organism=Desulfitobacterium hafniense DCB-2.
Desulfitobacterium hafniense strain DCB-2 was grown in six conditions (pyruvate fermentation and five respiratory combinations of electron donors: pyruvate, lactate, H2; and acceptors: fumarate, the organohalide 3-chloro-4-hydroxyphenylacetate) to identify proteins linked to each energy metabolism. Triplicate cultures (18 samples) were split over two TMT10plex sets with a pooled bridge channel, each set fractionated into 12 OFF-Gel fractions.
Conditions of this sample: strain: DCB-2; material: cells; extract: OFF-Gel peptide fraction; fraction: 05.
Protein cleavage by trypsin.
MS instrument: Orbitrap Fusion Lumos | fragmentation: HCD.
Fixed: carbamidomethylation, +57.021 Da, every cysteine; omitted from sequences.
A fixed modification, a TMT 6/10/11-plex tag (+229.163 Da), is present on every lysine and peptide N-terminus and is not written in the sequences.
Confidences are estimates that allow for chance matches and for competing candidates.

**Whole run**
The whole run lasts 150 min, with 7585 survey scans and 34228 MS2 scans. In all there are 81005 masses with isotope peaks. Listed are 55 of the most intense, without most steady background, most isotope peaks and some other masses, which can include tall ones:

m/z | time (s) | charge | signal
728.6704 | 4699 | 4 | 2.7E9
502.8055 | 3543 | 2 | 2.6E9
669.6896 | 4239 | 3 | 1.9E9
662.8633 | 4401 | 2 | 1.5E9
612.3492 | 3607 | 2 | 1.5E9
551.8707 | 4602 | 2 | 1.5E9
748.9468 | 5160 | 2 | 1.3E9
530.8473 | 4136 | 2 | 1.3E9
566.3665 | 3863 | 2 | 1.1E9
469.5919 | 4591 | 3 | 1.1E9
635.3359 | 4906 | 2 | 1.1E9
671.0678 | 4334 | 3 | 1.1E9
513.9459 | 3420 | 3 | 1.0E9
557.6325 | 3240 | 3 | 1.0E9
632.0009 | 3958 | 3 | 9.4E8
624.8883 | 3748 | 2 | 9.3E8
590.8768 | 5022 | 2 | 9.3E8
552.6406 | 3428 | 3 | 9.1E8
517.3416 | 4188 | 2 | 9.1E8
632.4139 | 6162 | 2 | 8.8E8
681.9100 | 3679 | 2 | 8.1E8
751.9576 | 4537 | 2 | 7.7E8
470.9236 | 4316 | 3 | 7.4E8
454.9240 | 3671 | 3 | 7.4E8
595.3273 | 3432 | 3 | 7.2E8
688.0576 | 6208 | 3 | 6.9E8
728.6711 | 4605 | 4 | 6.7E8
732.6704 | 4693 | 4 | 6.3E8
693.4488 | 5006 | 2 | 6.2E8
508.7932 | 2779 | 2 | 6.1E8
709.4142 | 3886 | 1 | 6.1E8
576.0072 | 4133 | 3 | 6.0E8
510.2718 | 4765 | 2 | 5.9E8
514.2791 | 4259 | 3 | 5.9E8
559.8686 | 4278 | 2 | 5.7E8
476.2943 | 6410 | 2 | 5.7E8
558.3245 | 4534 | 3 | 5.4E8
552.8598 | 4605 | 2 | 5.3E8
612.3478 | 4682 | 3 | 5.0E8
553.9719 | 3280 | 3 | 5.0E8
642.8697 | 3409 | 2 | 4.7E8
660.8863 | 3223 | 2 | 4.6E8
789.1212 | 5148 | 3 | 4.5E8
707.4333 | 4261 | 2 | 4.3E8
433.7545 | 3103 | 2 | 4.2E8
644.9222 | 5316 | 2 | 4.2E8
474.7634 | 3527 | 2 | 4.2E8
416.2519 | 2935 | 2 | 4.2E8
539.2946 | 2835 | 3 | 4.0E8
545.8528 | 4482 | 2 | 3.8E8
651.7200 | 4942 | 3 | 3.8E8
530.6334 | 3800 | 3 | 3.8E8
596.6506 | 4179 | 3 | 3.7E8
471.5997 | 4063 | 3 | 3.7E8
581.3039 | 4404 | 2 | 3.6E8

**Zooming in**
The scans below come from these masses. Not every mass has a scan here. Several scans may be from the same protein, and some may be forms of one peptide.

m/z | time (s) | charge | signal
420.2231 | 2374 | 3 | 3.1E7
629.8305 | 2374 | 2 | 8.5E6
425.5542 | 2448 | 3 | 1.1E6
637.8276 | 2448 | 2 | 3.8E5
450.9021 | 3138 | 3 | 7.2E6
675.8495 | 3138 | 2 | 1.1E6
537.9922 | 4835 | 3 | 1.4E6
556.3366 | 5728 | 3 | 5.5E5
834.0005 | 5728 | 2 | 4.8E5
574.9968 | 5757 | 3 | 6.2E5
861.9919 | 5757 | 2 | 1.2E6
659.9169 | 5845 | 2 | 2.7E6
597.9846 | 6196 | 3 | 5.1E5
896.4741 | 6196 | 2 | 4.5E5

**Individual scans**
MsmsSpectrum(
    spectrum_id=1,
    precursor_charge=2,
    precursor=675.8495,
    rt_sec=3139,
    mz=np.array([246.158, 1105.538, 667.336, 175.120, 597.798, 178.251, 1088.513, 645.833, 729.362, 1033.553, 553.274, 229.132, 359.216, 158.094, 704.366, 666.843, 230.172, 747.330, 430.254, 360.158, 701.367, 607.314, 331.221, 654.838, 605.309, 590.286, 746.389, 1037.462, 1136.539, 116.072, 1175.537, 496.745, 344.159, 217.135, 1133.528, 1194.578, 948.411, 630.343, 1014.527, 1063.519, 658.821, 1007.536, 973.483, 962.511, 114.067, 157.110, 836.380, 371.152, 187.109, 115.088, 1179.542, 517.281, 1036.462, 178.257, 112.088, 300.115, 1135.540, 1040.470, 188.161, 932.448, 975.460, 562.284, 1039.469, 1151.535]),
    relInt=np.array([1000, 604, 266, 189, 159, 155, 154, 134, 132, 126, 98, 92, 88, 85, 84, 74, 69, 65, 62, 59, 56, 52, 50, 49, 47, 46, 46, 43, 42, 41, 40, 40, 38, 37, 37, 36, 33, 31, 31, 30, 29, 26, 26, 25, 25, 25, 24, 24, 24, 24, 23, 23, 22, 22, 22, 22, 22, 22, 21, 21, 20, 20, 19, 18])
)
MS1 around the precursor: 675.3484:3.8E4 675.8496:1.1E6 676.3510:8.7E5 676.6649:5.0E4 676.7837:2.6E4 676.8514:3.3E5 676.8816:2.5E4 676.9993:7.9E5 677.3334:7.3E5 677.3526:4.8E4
Sequence: EACRPFDAR
Estimated probability: 0.99
Interpreted peaks: [(246.158, "y2"), (1105.538, "b7"), (667.336, "prec-NH3^2+"), (175.120, "y1"), (1088.513, "b7-NH3"), (729.362, "b4-NH3"), (553.274, "b7^2+"), (229.132, "y2-NH3"), (359.216, "b1"), (158.094, "y1-NH3"), (666.843, "prec-H2O^2+"), (230.172, "intact tag"), (430.254, "b2"), (360.158, "internal-PFD"), (331.221, "a1"), (605.309, "y5"), (590.286, "b3"), (746.389, "b4"), (496.745, "y8^2+"), (344.159, "y3-NH3"), (973.483, "b6-NH3"), (157.110, "y1-H2O"), (112.088, "imm. R-NH3"), (975.460, "y8-NH3")]

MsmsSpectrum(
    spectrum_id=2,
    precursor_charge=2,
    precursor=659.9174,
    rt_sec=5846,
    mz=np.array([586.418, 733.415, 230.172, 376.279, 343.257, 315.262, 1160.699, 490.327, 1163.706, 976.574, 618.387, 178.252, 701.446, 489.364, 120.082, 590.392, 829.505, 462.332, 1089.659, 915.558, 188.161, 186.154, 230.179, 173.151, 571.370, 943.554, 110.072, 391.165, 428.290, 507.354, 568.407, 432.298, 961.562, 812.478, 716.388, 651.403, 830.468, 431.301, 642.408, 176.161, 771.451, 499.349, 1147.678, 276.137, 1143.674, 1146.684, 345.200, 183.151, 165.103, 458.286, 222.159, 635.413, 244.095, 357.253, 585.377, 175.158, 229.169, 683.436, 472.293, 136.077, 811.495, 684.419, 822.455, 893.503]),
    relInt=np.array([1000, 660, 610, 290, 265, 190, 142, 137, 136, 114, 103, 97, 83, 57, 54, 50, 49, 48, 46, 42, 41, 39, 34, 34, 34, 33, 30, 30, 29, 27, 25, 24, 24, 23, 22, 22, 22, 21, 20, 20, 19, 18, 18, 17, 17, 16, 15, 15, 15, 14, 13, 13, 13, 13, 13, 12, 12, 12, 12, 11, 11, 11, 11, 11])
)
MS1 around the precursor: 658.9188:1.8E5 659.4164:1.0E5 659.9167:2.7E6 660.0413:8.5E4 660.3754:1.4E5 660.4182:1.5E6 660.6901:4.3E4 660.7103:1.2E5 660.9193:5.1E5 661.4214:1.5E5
Sequence: LFQDPLK
Estimated probability: 0.99
Interpreted peaks: [(586.418, "y3"), (733.415, "b4"), (230.172, "intact tag"), (376.279, "y1"), (343.257, "b1"), (315.262, "a1"), (490.327, "b2"), (976.574, "y6"), (618.387, "b3"), (701.446, "y4"), (489.364, "y2"), (120.082, "imm. F"), (590.392, "a3"), (829.505, "y5"), (462.332, "a2"), (915.558, "a6"), (943.554, "b6"), (391.165, "internal-FQD"), (568.407, "y3-H2O"), (812.478, "y5-NH3"), (716.388, "b4-NH3"), (651.403, "prec-NH3^2+"), (830.468, "b5"), (276.137, "internal-FQ"), (244.095, "internal-QD"), (683.436, "y4-H2O"), (811.495, "y5-H2O"), (684.419, "y4-NH3")]

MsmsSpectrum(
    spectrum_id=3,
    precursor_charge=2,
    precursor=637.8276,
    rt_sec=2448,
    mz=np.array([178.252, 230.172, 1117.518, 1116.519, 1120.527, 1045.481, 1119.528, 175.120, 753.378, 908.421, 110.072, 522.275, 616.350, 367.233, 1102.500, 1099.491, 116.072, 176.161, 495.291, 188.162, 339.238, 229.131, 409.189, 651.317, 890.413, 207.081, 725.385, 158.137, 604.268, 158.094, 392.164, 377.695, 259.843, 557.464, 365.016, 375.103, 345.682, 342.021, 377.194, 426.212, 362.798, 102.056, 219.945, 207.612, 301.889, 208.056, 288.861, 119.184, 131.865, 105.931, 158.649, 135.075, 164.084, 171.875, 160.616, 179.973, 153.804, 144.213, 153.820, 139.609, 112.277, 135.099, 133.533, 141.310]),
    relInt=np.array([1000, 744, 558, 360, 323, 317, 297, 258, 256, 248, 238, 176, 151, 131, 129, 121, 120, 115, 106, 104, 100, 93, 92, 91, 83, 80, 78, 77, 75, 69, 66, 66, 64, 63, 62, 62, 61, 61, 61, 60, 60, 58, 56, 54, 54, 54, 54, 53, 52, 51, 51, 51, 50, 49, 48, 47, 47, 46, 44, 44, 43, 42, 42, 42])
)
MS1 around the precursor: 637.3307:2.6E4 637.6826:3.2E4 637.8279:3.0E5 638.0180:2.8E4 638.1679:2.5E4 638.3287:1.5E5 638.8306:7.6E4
Sequence: HQEEIM[Dioxidation]AR
Estimated probability: 0.90
Interpreted peaks: [(230.172, "intact tag"), (175.120, "y1"), (753.378, "b4"), (908.421, "y7"), (110.072, "imm. H"), (522.275, "y4"), (367.233, "b1"), (495.291, "b2"), (339.238, "a1"), (229.131, "y2-NH3"), (409.189, "y3"), (651.317, "y5"), (890.413, "y7-H2O"), (725.385, "a4"), (158.094, "y1-NH3"), (392.164, "y3-NH3"), (377.194, "b4^2+"), (102.056, "imm. E")]

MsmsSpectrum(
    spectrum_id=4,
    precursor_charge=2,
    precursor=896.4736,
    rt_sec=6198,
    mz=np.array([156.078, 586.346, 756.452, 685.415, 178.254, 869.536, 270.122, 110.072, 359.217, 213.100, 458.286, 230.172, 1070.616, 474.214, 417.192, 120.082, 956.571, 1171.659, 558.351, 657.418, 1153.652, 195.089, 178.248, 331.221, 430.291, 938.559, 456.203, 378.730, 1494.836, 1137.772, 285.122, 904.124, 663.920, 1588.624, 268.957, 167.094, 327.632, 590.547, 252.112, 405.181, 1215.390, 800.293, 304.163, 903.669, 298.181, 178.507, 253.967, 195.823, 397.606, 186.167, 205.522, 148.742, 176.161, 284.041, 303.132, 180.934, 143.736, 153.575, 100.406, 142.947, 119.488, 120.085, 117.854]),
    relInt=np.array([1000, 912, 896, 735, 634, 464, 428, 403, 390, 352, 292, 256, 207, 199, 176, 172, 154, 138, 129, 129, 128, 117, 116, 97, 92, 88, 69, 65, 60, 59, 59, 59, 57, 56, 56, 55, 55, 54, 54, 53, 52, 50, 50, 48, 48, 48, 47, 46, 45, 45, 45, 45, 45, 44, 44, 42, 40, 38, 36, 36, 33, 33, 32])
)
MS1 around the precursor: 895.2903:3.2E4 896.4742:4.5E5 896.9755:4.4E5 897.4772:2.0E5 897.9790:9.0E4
Sequence: EVQVALSNTFGFGGH
Estimated probability: 0.99
Interpreted peaks: [(156.078, "y1"), (586.346, "b3"), (756.452, "b5"), (685.415, "b4"), (869.536, "b6"), (270.122, "y3"), (110.072, "imm. H"), (359.217, "b1"), (213.100, "y2"), (458.286, "b2"), (230.172, "intact tag"), (1070.616, "b8"), (474.214, "y5"), (417.192, "y4"), (120.082, "imm. F"), (956.571, "b7"), (1171.659, "b9"), (558.351, "a3"), (657.418, "a4"), (1153.652, "b9-H2O"), (195.089, "y2-H2O"), (331.221, "a1"), (430.291, "a2"), (938.559, "b7-H2O"), (285.122, "internal-SNT-H2O"), (252.112, "y3-H2O"), (303.132, "internal-SNT")]

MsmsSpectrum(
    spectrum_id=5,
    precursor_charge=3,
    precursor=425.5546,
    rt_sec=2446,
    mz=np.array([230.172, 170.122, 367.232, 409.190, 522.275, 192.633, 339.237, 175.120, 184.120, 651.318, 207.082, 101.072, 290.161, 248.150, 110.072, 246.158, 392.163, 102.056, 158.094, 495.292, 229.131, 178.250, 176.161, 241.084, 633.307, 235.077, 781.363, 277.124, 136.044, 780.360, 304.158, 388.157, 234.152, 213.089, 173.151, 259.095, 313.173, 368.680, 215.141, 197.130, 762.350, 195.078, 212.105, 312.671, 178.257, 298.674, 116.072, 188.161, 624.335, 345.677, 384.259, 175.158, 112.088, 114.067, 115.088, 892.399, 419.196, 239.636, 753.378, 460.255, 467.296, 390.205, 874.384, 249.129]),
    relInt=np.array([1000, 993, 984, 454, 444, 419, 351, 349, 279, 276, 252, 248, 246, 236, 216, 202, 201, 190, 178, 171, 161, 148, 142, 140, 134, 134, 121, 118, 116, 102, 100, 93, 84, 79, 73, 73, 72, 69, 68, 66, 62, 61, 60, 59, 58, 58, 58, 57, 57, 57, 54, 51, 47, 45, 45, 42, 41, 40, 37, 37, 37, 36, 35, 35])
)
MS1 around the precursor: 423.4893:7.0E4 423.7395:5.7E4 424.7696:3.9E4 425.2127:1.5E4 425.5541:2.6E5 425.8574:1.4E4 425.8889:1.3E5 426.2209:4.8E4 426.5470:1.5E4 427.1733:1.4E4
The same neutral mass as scan 3, in a different charge state and at about the same time. Shared peaks include scan 3's b1, b2, b4, y1, y3, y4 and y5.
Sequence: HQEEIM[Dioxidation]AR
Estimated probability: 0.90
Interpreted peaks: [(230.172, "intact tag"), (367.232, "b1"), (409.190, "y3"), (522.275, "y4"), (339.237, "a1"), (175.120, "y1"), (184.120, "b1^2+"), (651.318, "y5"), (207.082, "internal-M[Dioxidation]A-CO"), (101.072, "imm. Q"), (248.150, "b2^2+"), (110.072, "imm. H"), (246.158, "y2"), (392.163, "y3-NH3"), (102.056, "imm. E"), (158.094, "y1-NH3"), (495.292, "b2"), (229.131, "y2-NH3"), (241.084, "internal-EE-H2O"), (633.307, "y5-H2O"), (235.077, "internal-M[Dioxidation]A"), (277.124, "internal-IM[Dioxidation]"), (780.360, "y6"), (304.158, "b3-NH3^2+"), (259.095, "internal-EE"), (368.680, "b4-NH3^2+"), (762.350, "y6-H2O"), (312.671, "b3^2+"), (624.335, "b3"), (112.088, "imm. R-NH3"), (239.636, "b2-NH3^2+"), (753.378, "b4"), (467.296, "a2"), (249.129, "internal-IM[Dioxidation]-CO")]

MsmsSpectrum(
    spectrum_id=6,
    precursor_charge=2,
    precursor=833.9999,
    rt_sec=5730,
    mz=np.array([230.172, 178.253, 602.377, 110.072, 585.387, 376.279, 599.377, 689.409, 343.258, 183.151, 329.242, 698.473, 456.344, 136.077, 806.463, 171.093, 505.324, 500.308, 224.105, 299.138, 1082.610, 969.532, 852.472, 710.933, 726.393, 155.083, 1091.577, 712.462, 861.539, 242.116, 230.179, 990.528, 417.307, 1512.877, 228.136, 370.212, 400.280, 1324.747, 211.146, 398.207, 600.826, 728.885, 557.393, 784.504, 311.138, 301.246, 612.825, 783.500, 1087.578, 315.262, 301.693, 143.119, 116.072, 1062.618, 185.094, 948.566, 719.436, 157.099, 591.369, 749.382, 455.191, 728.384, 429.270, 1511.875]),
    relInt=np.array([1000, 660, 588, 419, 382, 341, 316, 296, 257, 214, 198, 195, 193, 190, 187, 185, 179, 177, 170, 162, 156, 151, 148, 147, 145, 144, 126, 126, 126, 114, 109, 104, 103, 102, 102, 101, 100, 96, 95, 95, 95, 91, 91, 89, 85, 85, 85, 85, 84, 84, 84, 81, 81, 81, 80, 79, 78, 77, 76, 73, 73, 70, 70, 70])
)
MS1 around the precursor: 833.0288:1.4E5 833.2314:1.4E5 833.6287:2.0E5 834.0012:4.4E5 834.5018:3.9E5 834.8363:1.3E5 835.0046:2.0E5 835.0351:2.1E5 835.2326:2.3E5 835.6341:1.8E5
Sequence: LLELYSQQSK
Estimated probability: 0.99
Interpreted peaks: [(230.172, "intact tag"), (585.387, "b3"), (376.279, "y1"), (343.258, "b1"), (698.473, "b4"), (456.344, "b2"), (136.077, "imm. Y"), (806.463, "y5"), (1082.610, "y7"), (969.532, "y6"), (861.539, "b5"), (1324.747, "y9"), (557.393, "a3"), (315.262, "a1"), (948.566, "b6"), (719.436, "y4"), (591.369, "y3")]

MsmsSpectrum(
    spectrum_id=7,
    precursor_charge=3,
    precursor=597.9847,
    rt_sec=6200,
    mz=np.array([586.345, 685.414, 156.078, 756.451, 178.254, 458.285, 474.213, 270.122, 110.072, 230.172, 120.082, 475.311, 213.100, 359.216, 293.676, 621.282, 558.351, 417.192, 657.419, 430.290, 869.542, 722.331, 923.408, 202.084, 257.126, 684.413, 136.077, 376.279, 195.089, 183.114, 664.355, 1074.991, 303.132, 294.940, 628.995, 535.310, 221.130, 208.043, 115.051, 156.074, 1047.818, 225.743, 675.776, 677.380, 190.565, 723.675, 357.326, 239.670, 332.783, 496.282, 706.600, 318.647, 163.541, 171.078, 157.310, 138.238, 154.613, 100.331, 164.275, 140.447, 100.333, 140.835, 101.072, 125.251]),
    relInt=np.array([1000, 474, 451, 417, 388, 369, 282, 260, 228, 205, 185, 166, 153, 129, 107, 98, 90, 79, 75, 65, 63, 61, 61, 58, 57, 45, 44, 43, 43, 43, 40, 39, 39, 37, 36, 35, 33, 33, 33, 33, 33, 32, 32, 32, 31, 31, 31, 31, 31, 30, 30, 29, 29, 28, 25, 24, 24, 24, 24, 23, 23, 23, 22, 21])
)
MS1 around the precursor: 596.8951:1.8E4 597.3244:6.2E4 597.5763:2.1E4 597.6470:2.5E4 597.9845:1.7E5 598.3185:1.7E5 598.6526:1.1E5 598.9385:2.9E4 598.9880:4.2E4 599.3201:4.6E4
The same neutral mass as scan 4, in a different charge state and at about the same time. Shared peaks include that scan's b4, b5, b6, y1, y2, y3, y4 and y5.
Sequence: EVQVALSNTFGFGGH
Estimated probability: 0.99
Interpreted peaks: [(586.345, "b3"), (685.414, "b4"), (156.078, "y1"), (756.451, "b5"), (458.285, "b2"), (474.213, "y5"), (270.122, "y3"), (110.072, "imm. H"), (230.172, "intact tag"), (120.082, "imm. F"), (213.100, "y2"), (359.216, "b1"), (621.282, "y6"), (558.351, "a3"), (417.192, "y4"), (657.419, "a4"), (430.290, "a2"), (869.542, "b6"), (722.331, "y7"), (923.408, "y9"), (202.084, "internal-SN"), (195.089, "y2-H2O"), (303.132, "internal-SNT"), (115.051, "internal-GG"), (101.072, "imm. Q")]

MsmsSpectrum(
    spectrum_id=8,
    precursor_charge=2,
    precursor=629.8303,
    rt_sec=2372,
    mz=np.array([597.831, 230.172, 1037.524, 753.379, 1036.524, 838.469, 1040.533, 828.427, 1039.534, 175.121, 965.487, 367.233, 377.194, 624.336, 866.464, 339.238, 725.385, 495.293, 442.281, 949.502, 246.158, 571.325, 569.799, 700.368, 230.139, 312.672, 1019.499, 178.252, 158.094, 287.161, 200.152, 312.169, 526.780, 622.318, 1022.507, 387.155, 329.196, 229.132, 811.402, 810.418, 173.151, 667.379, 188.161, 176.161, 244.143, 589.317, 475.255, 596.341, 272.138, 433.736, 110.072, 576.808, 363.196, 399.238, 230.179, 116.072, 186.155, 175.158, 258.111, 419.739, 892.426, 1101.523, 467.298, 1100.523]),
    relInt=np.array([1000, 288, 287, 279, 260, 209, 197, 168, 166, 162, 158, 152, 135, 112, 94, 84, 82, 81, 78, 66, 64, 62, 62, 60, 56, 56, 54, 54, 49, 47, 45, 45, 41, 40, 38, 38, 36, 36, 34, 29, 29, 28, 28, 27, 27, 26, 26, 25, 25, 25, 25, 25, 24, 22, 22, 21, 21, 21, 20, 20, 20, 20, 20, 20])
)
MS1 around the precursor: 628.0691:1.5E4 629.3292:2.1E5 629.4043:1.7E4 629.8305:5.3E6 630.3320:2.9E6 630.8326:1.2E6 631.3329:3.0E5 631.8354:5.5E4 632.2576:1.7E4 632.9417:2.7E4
Relative to scan 3, the neutral mass is about 15.99 Da lighter. Shared peaks include scan 3's b1, b2, b4, b4^2+ and y1. Moved by the same mass: that scan's y7 to 892.426.
Sequence: HQEEIM[Oxidation]AR
Estimated probability: 0.99
Interpreted peaks: [(597.831, "prec-CH4SO^2+"), (230.172, "intact tag"), (753.379, "b4"), (838.469, "a5"), (828.427, "y7-CH4SO"), (175.121, "y1"), (367.233, "b1"), (377.194, "b4^2+"), (624.336, "b3"), (866.464, "b5"), (339.238, "a1"), (725.385, "a4"), (495.293, "b2"), (442.281, "y4-CH4SO"), (949.502, "b6-CH4SO"), (246.158, "y2"), (571.325, "y5-CH4SO"), (700.368, "y6-CH4SO"), (158.094, "y1-NH3"), (387.155, "internal-QEE"), (329.196, "y3-CH4SO"), (229.132, "y2-NH3"), (596.341, "a3"), (433.736, "b5^2+"), (110.072, "imm. H"), (892.426, "y7"), (467.298, "a2")]

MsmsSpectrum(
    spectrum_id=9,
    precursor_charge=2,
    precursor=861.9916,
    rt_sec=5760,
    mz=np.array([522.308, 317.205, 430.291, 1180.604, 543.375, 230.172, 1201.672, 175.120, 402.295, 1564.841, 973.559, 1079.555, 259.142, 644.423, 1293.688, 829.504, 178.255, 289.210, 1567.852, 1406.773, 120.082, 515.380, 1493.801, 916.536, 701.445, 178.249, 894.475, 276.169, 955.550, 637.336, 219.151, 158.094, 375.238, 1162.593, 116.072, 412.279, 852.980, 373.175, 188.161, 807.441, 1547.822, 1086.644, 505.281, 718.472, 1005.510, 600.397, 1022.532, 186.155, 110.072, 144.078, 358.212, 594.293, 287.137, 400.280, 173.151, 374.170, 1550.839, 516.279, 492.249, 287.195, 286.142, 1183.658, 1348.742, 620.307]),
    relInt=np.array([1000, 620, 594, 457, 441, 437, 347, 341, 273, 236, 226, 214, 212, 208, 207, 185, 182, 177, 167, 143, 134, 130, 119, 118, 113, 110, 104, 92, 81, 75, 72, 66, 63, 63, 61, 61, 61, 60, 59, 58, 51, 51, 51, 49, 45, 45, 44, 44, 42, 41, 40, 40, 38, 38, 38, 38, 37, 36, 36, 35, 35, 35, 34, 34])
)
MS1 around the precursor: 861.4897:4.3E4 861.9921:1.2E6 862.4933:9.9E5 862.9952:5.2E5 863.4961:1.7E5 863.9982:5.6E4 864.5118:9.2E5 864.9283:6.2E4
Sequence: SLITGQSGIDFVTR
Estimated probability: 0.99
Interpreted peaks: [(522.308, "y4"), (317.205, "b1"), (430.291, "b2"), (1180.604, "y11"), (543.375, "b3"), (230.172, "intact tag"), (1201.672, "b10"), (175.120, "y1"), (402.295, "a2"), (973.559, "b8"), (1079.555, "y10"), (259.142, "y2-NH3"), (644.423, "b4"), (1293.688, "y12"), (829.504, "b6"), (289.210, "a1"), (1406.773, "y13"), (120.082, "imm. F"), (515.380, "a3"), (916.536, "b7"), (701.445, "b5"), (894.475, "y8"), (276.169, "y2"), (955.550, "b8-H2O"), (637.336, "y5"), (158.094, "y1-NH3"), (375.238, "y3"), (1162.593, "y11-H2O"), (412.279, "b2-H2O"), (852.980, "prec-H2O^2+"), (373.175, "internal-SGID"), (807.441, "y7"), (1086.644, "b9"), (505.281, "y4-NH3"), (1005.510, "y9-NH3"), (1022.532, "y9"), (358.212, "y3-NH3"), (287.137, "internal-TGQ"), (374.170, "internal-TGQS"), (286.142, "internal-GID"), (1183.658, "b10-H2O"), (1348.742, "b11"), (620.307, "y5-NH3")]

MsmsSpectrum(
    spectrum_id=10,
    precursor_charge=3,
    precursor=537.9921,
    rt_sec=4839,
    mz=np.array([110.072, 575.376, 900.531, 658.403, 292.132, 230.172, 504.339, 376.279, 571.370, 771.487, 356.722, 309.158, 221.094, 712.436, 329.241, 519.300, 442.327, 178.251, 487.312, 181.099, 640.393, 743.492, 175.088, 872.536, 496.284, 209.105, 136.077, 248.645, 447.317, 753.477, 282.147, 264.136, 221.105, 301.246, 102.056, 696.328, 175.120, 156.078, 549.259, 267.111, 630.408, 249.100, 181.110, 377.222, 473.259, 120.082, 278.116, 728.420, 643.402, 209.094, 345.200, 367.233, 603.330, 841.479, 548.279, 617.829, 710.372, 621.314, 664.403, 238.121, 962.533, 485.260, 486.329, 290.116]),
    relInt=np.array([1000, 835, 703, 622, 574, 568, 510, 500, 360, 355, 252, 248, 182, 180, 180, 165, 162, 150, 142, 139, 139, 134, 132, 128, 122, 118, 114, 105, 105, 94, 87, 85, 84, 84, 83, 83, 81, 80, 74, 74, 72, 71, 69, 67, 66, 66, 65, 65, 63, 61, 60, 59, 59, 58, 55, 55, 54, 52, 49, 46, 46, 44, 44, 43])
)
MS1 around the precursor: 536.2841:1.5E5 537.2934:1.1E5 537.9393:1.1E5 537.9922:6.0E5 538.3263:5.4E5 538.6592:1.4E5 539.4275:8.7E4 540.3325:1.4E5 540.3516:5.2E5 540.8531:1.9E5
Sequence: VLESLEHAQK
Estimated probability: 0.99
Interpreted peaks: [(110.072, "imm. H"), (575.376, "y3"), (900.531, "b6"), (658.403, "b4"), (230.172, "intact tag"), (504.339, "y2"), (376.279, "y1"), (571.370, "b3"), (771.487, "b5"), (356.722, "y4^2+"), (712.436, "y4"), (329.241, "b1"), (519.300, "b7^2+"), (442.327, "b2"), (487.312, "y2-NH3"), (640.393, "b4-H2O"), (743.492, "a5"), (872.536, "a6"), (209.105, "internal-HA"), (753.477, "b5-H2O"), (301.246, "a1"), (102.056, "imm. E"), (267.111, "internal-EH"), (630.408, "a4"), (249.100, "internal-EH-H2O"), (181.110, "internal-HA-CO"), (841.479, "y5"), (486.329, "y2-H2O")]

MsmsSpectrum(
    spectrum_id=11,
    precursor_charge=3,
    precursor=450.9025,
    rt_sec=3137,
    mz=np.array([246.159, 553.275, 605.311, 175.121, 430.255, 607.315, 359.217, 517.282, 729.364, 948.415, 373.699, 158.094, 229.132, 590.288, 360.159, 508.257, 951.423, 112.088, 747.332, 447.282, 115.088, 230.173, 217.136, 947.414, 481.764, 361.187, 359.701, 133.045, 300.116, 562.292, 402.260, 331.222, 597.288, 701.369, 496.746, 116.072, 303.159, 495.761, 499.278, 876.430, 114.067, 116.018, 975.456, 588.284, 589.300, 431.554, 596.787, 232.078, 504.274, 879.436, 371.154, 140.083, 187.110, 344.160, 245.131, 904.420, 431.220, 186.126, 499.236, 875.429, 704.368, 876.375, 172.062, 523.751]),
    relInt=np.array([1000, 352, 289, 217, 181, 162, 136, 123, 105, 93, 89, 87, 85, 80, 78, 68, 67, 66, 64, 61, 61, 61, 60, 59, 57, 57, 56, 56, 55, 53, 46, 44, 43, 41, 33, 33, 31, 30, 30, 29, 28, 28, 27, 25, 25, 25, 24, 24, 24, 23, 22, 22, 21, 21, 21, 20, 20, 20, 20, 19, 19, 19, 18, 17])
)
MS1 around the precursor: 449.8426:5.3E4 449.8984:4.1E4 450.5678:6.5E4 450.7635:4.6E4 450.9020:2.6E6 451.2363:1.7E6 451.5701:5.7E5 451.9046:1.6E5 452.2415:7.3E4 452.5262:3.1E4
Same neutral mass as scan 1, in a different charge state and at about the same time. The peaks in common include scan 1's b1, b2, b3, b7^2+, y1, y2, y5 and y8^2+.
Sequence: EACRPFDAR
Estimated probability: 0.99
Interpreted peaks: [(246.159, "y2"), (553.275, "b7^2+"), (605.311, "y5"), (175.121, "y1"), (430.255, "b2"), (359.217, "b1"), (729.364, "b4-NH3"), (373.699, "b4^2+"), (158.094, "y1-NH3"), (229.132, "y2-NH3"), (590.288, "b3"), (360.159, "internal-PFD"), (508.257, "y4"), (112.088, "imm. R-NH3"), (230.173, "intact tag"), (217.136, "internal-PF-CO"), (361.187, "y3"), (133.045, "imm. C(cam)"), (562.292, "a3"), (402.260, "a2"), (331.222, "a1"), (496.746, "y8^2+"), (303.159, "y5^2+"), (495.761, "b6^2+"), (975.456, "y8-NH3"), (588.284, "y5-NH3"), (232.078, "internal-AC"), (344.160, "y3-NH3"), (245.131, "internal-PF"), (904.420, "y7-NH3")]

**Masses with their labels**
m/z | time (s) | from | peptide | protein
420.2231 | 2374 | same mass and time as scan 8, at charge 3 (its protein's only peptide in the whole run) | HQEEIM[Oxidation]AR | aroB (rests on one peptide)
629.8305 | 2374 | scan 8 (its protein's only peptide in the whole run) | HQEEIM[Oxidation]AR | aroB (rests on one peptide)
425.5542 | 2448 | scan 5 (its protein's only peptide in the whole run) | HQEEIM[Dioxidation]AR | aroB (rests on one peptide)
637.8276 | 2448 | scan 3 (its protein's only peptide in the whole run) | HQEEIM[Dioxidation]AR | aroB (rests on one peptide)
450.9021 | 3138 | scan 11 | EACRPFDAR | 3-oxoacyl-[acyl-carrier-protein] synthase 2 (B8FRS0)
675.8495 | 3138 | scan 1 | EACRPFDAR | 3-oxoacyl-[acyl-carrier-protein] synthase 2 (B8FRS0)
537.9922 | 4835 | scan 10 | VLESLEHAQK | 3-oxoacyl-[acyl-carrier-protein] synthase 2 (B8FRS0)
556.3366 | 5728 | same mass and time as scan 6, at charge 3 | LLELYSQQSK | ABC transporter related (B8FR70)
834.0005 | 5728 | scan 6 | LLELYSQQSK | ABC transporter related (B8FR70)
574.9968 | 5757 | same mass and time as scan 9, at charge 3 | SLITGQSGIDFVTR | 3-oxoacyl-[acyl-carrier-protein] synthase 2 (B8FRS0)
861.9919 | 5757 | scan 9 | SLITGQSGIDFVTR | 3-oxoacyl-[acyl-carrier-protein] synthase 2 (B8FRS0)
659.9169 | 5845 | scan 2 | LFQDPLK | ABC transporter related (B8FR70)
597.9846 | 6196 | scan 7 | EVQVALSNTFGFGGH | 3-oxoacyl-[acyl-carrier-protein] synthase 2 (B8FRS0)
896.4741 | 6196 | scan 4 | EVQVALSNTFGFGGH | 3-oxoacyl-[acyl-carrier-protein] synthase 2 (B8FRS0)

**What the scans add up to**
- Scans 1, 4, 7, 9, 10 and 11: 4 peptides of 3-oxoacyl-[acyl-carrier-protein] synthase 2 (Dhaf_3814, B8FRS0). These scans cover residues 27-40, 218-226, 240-249 and 389-403 of its 412 residues.
- Scans 2 and 6: 2 peptides of ABC transporter related (Dhaf_1945, B8FR70). These scans cover residues 85-91 and 244-253 of its 264 residues.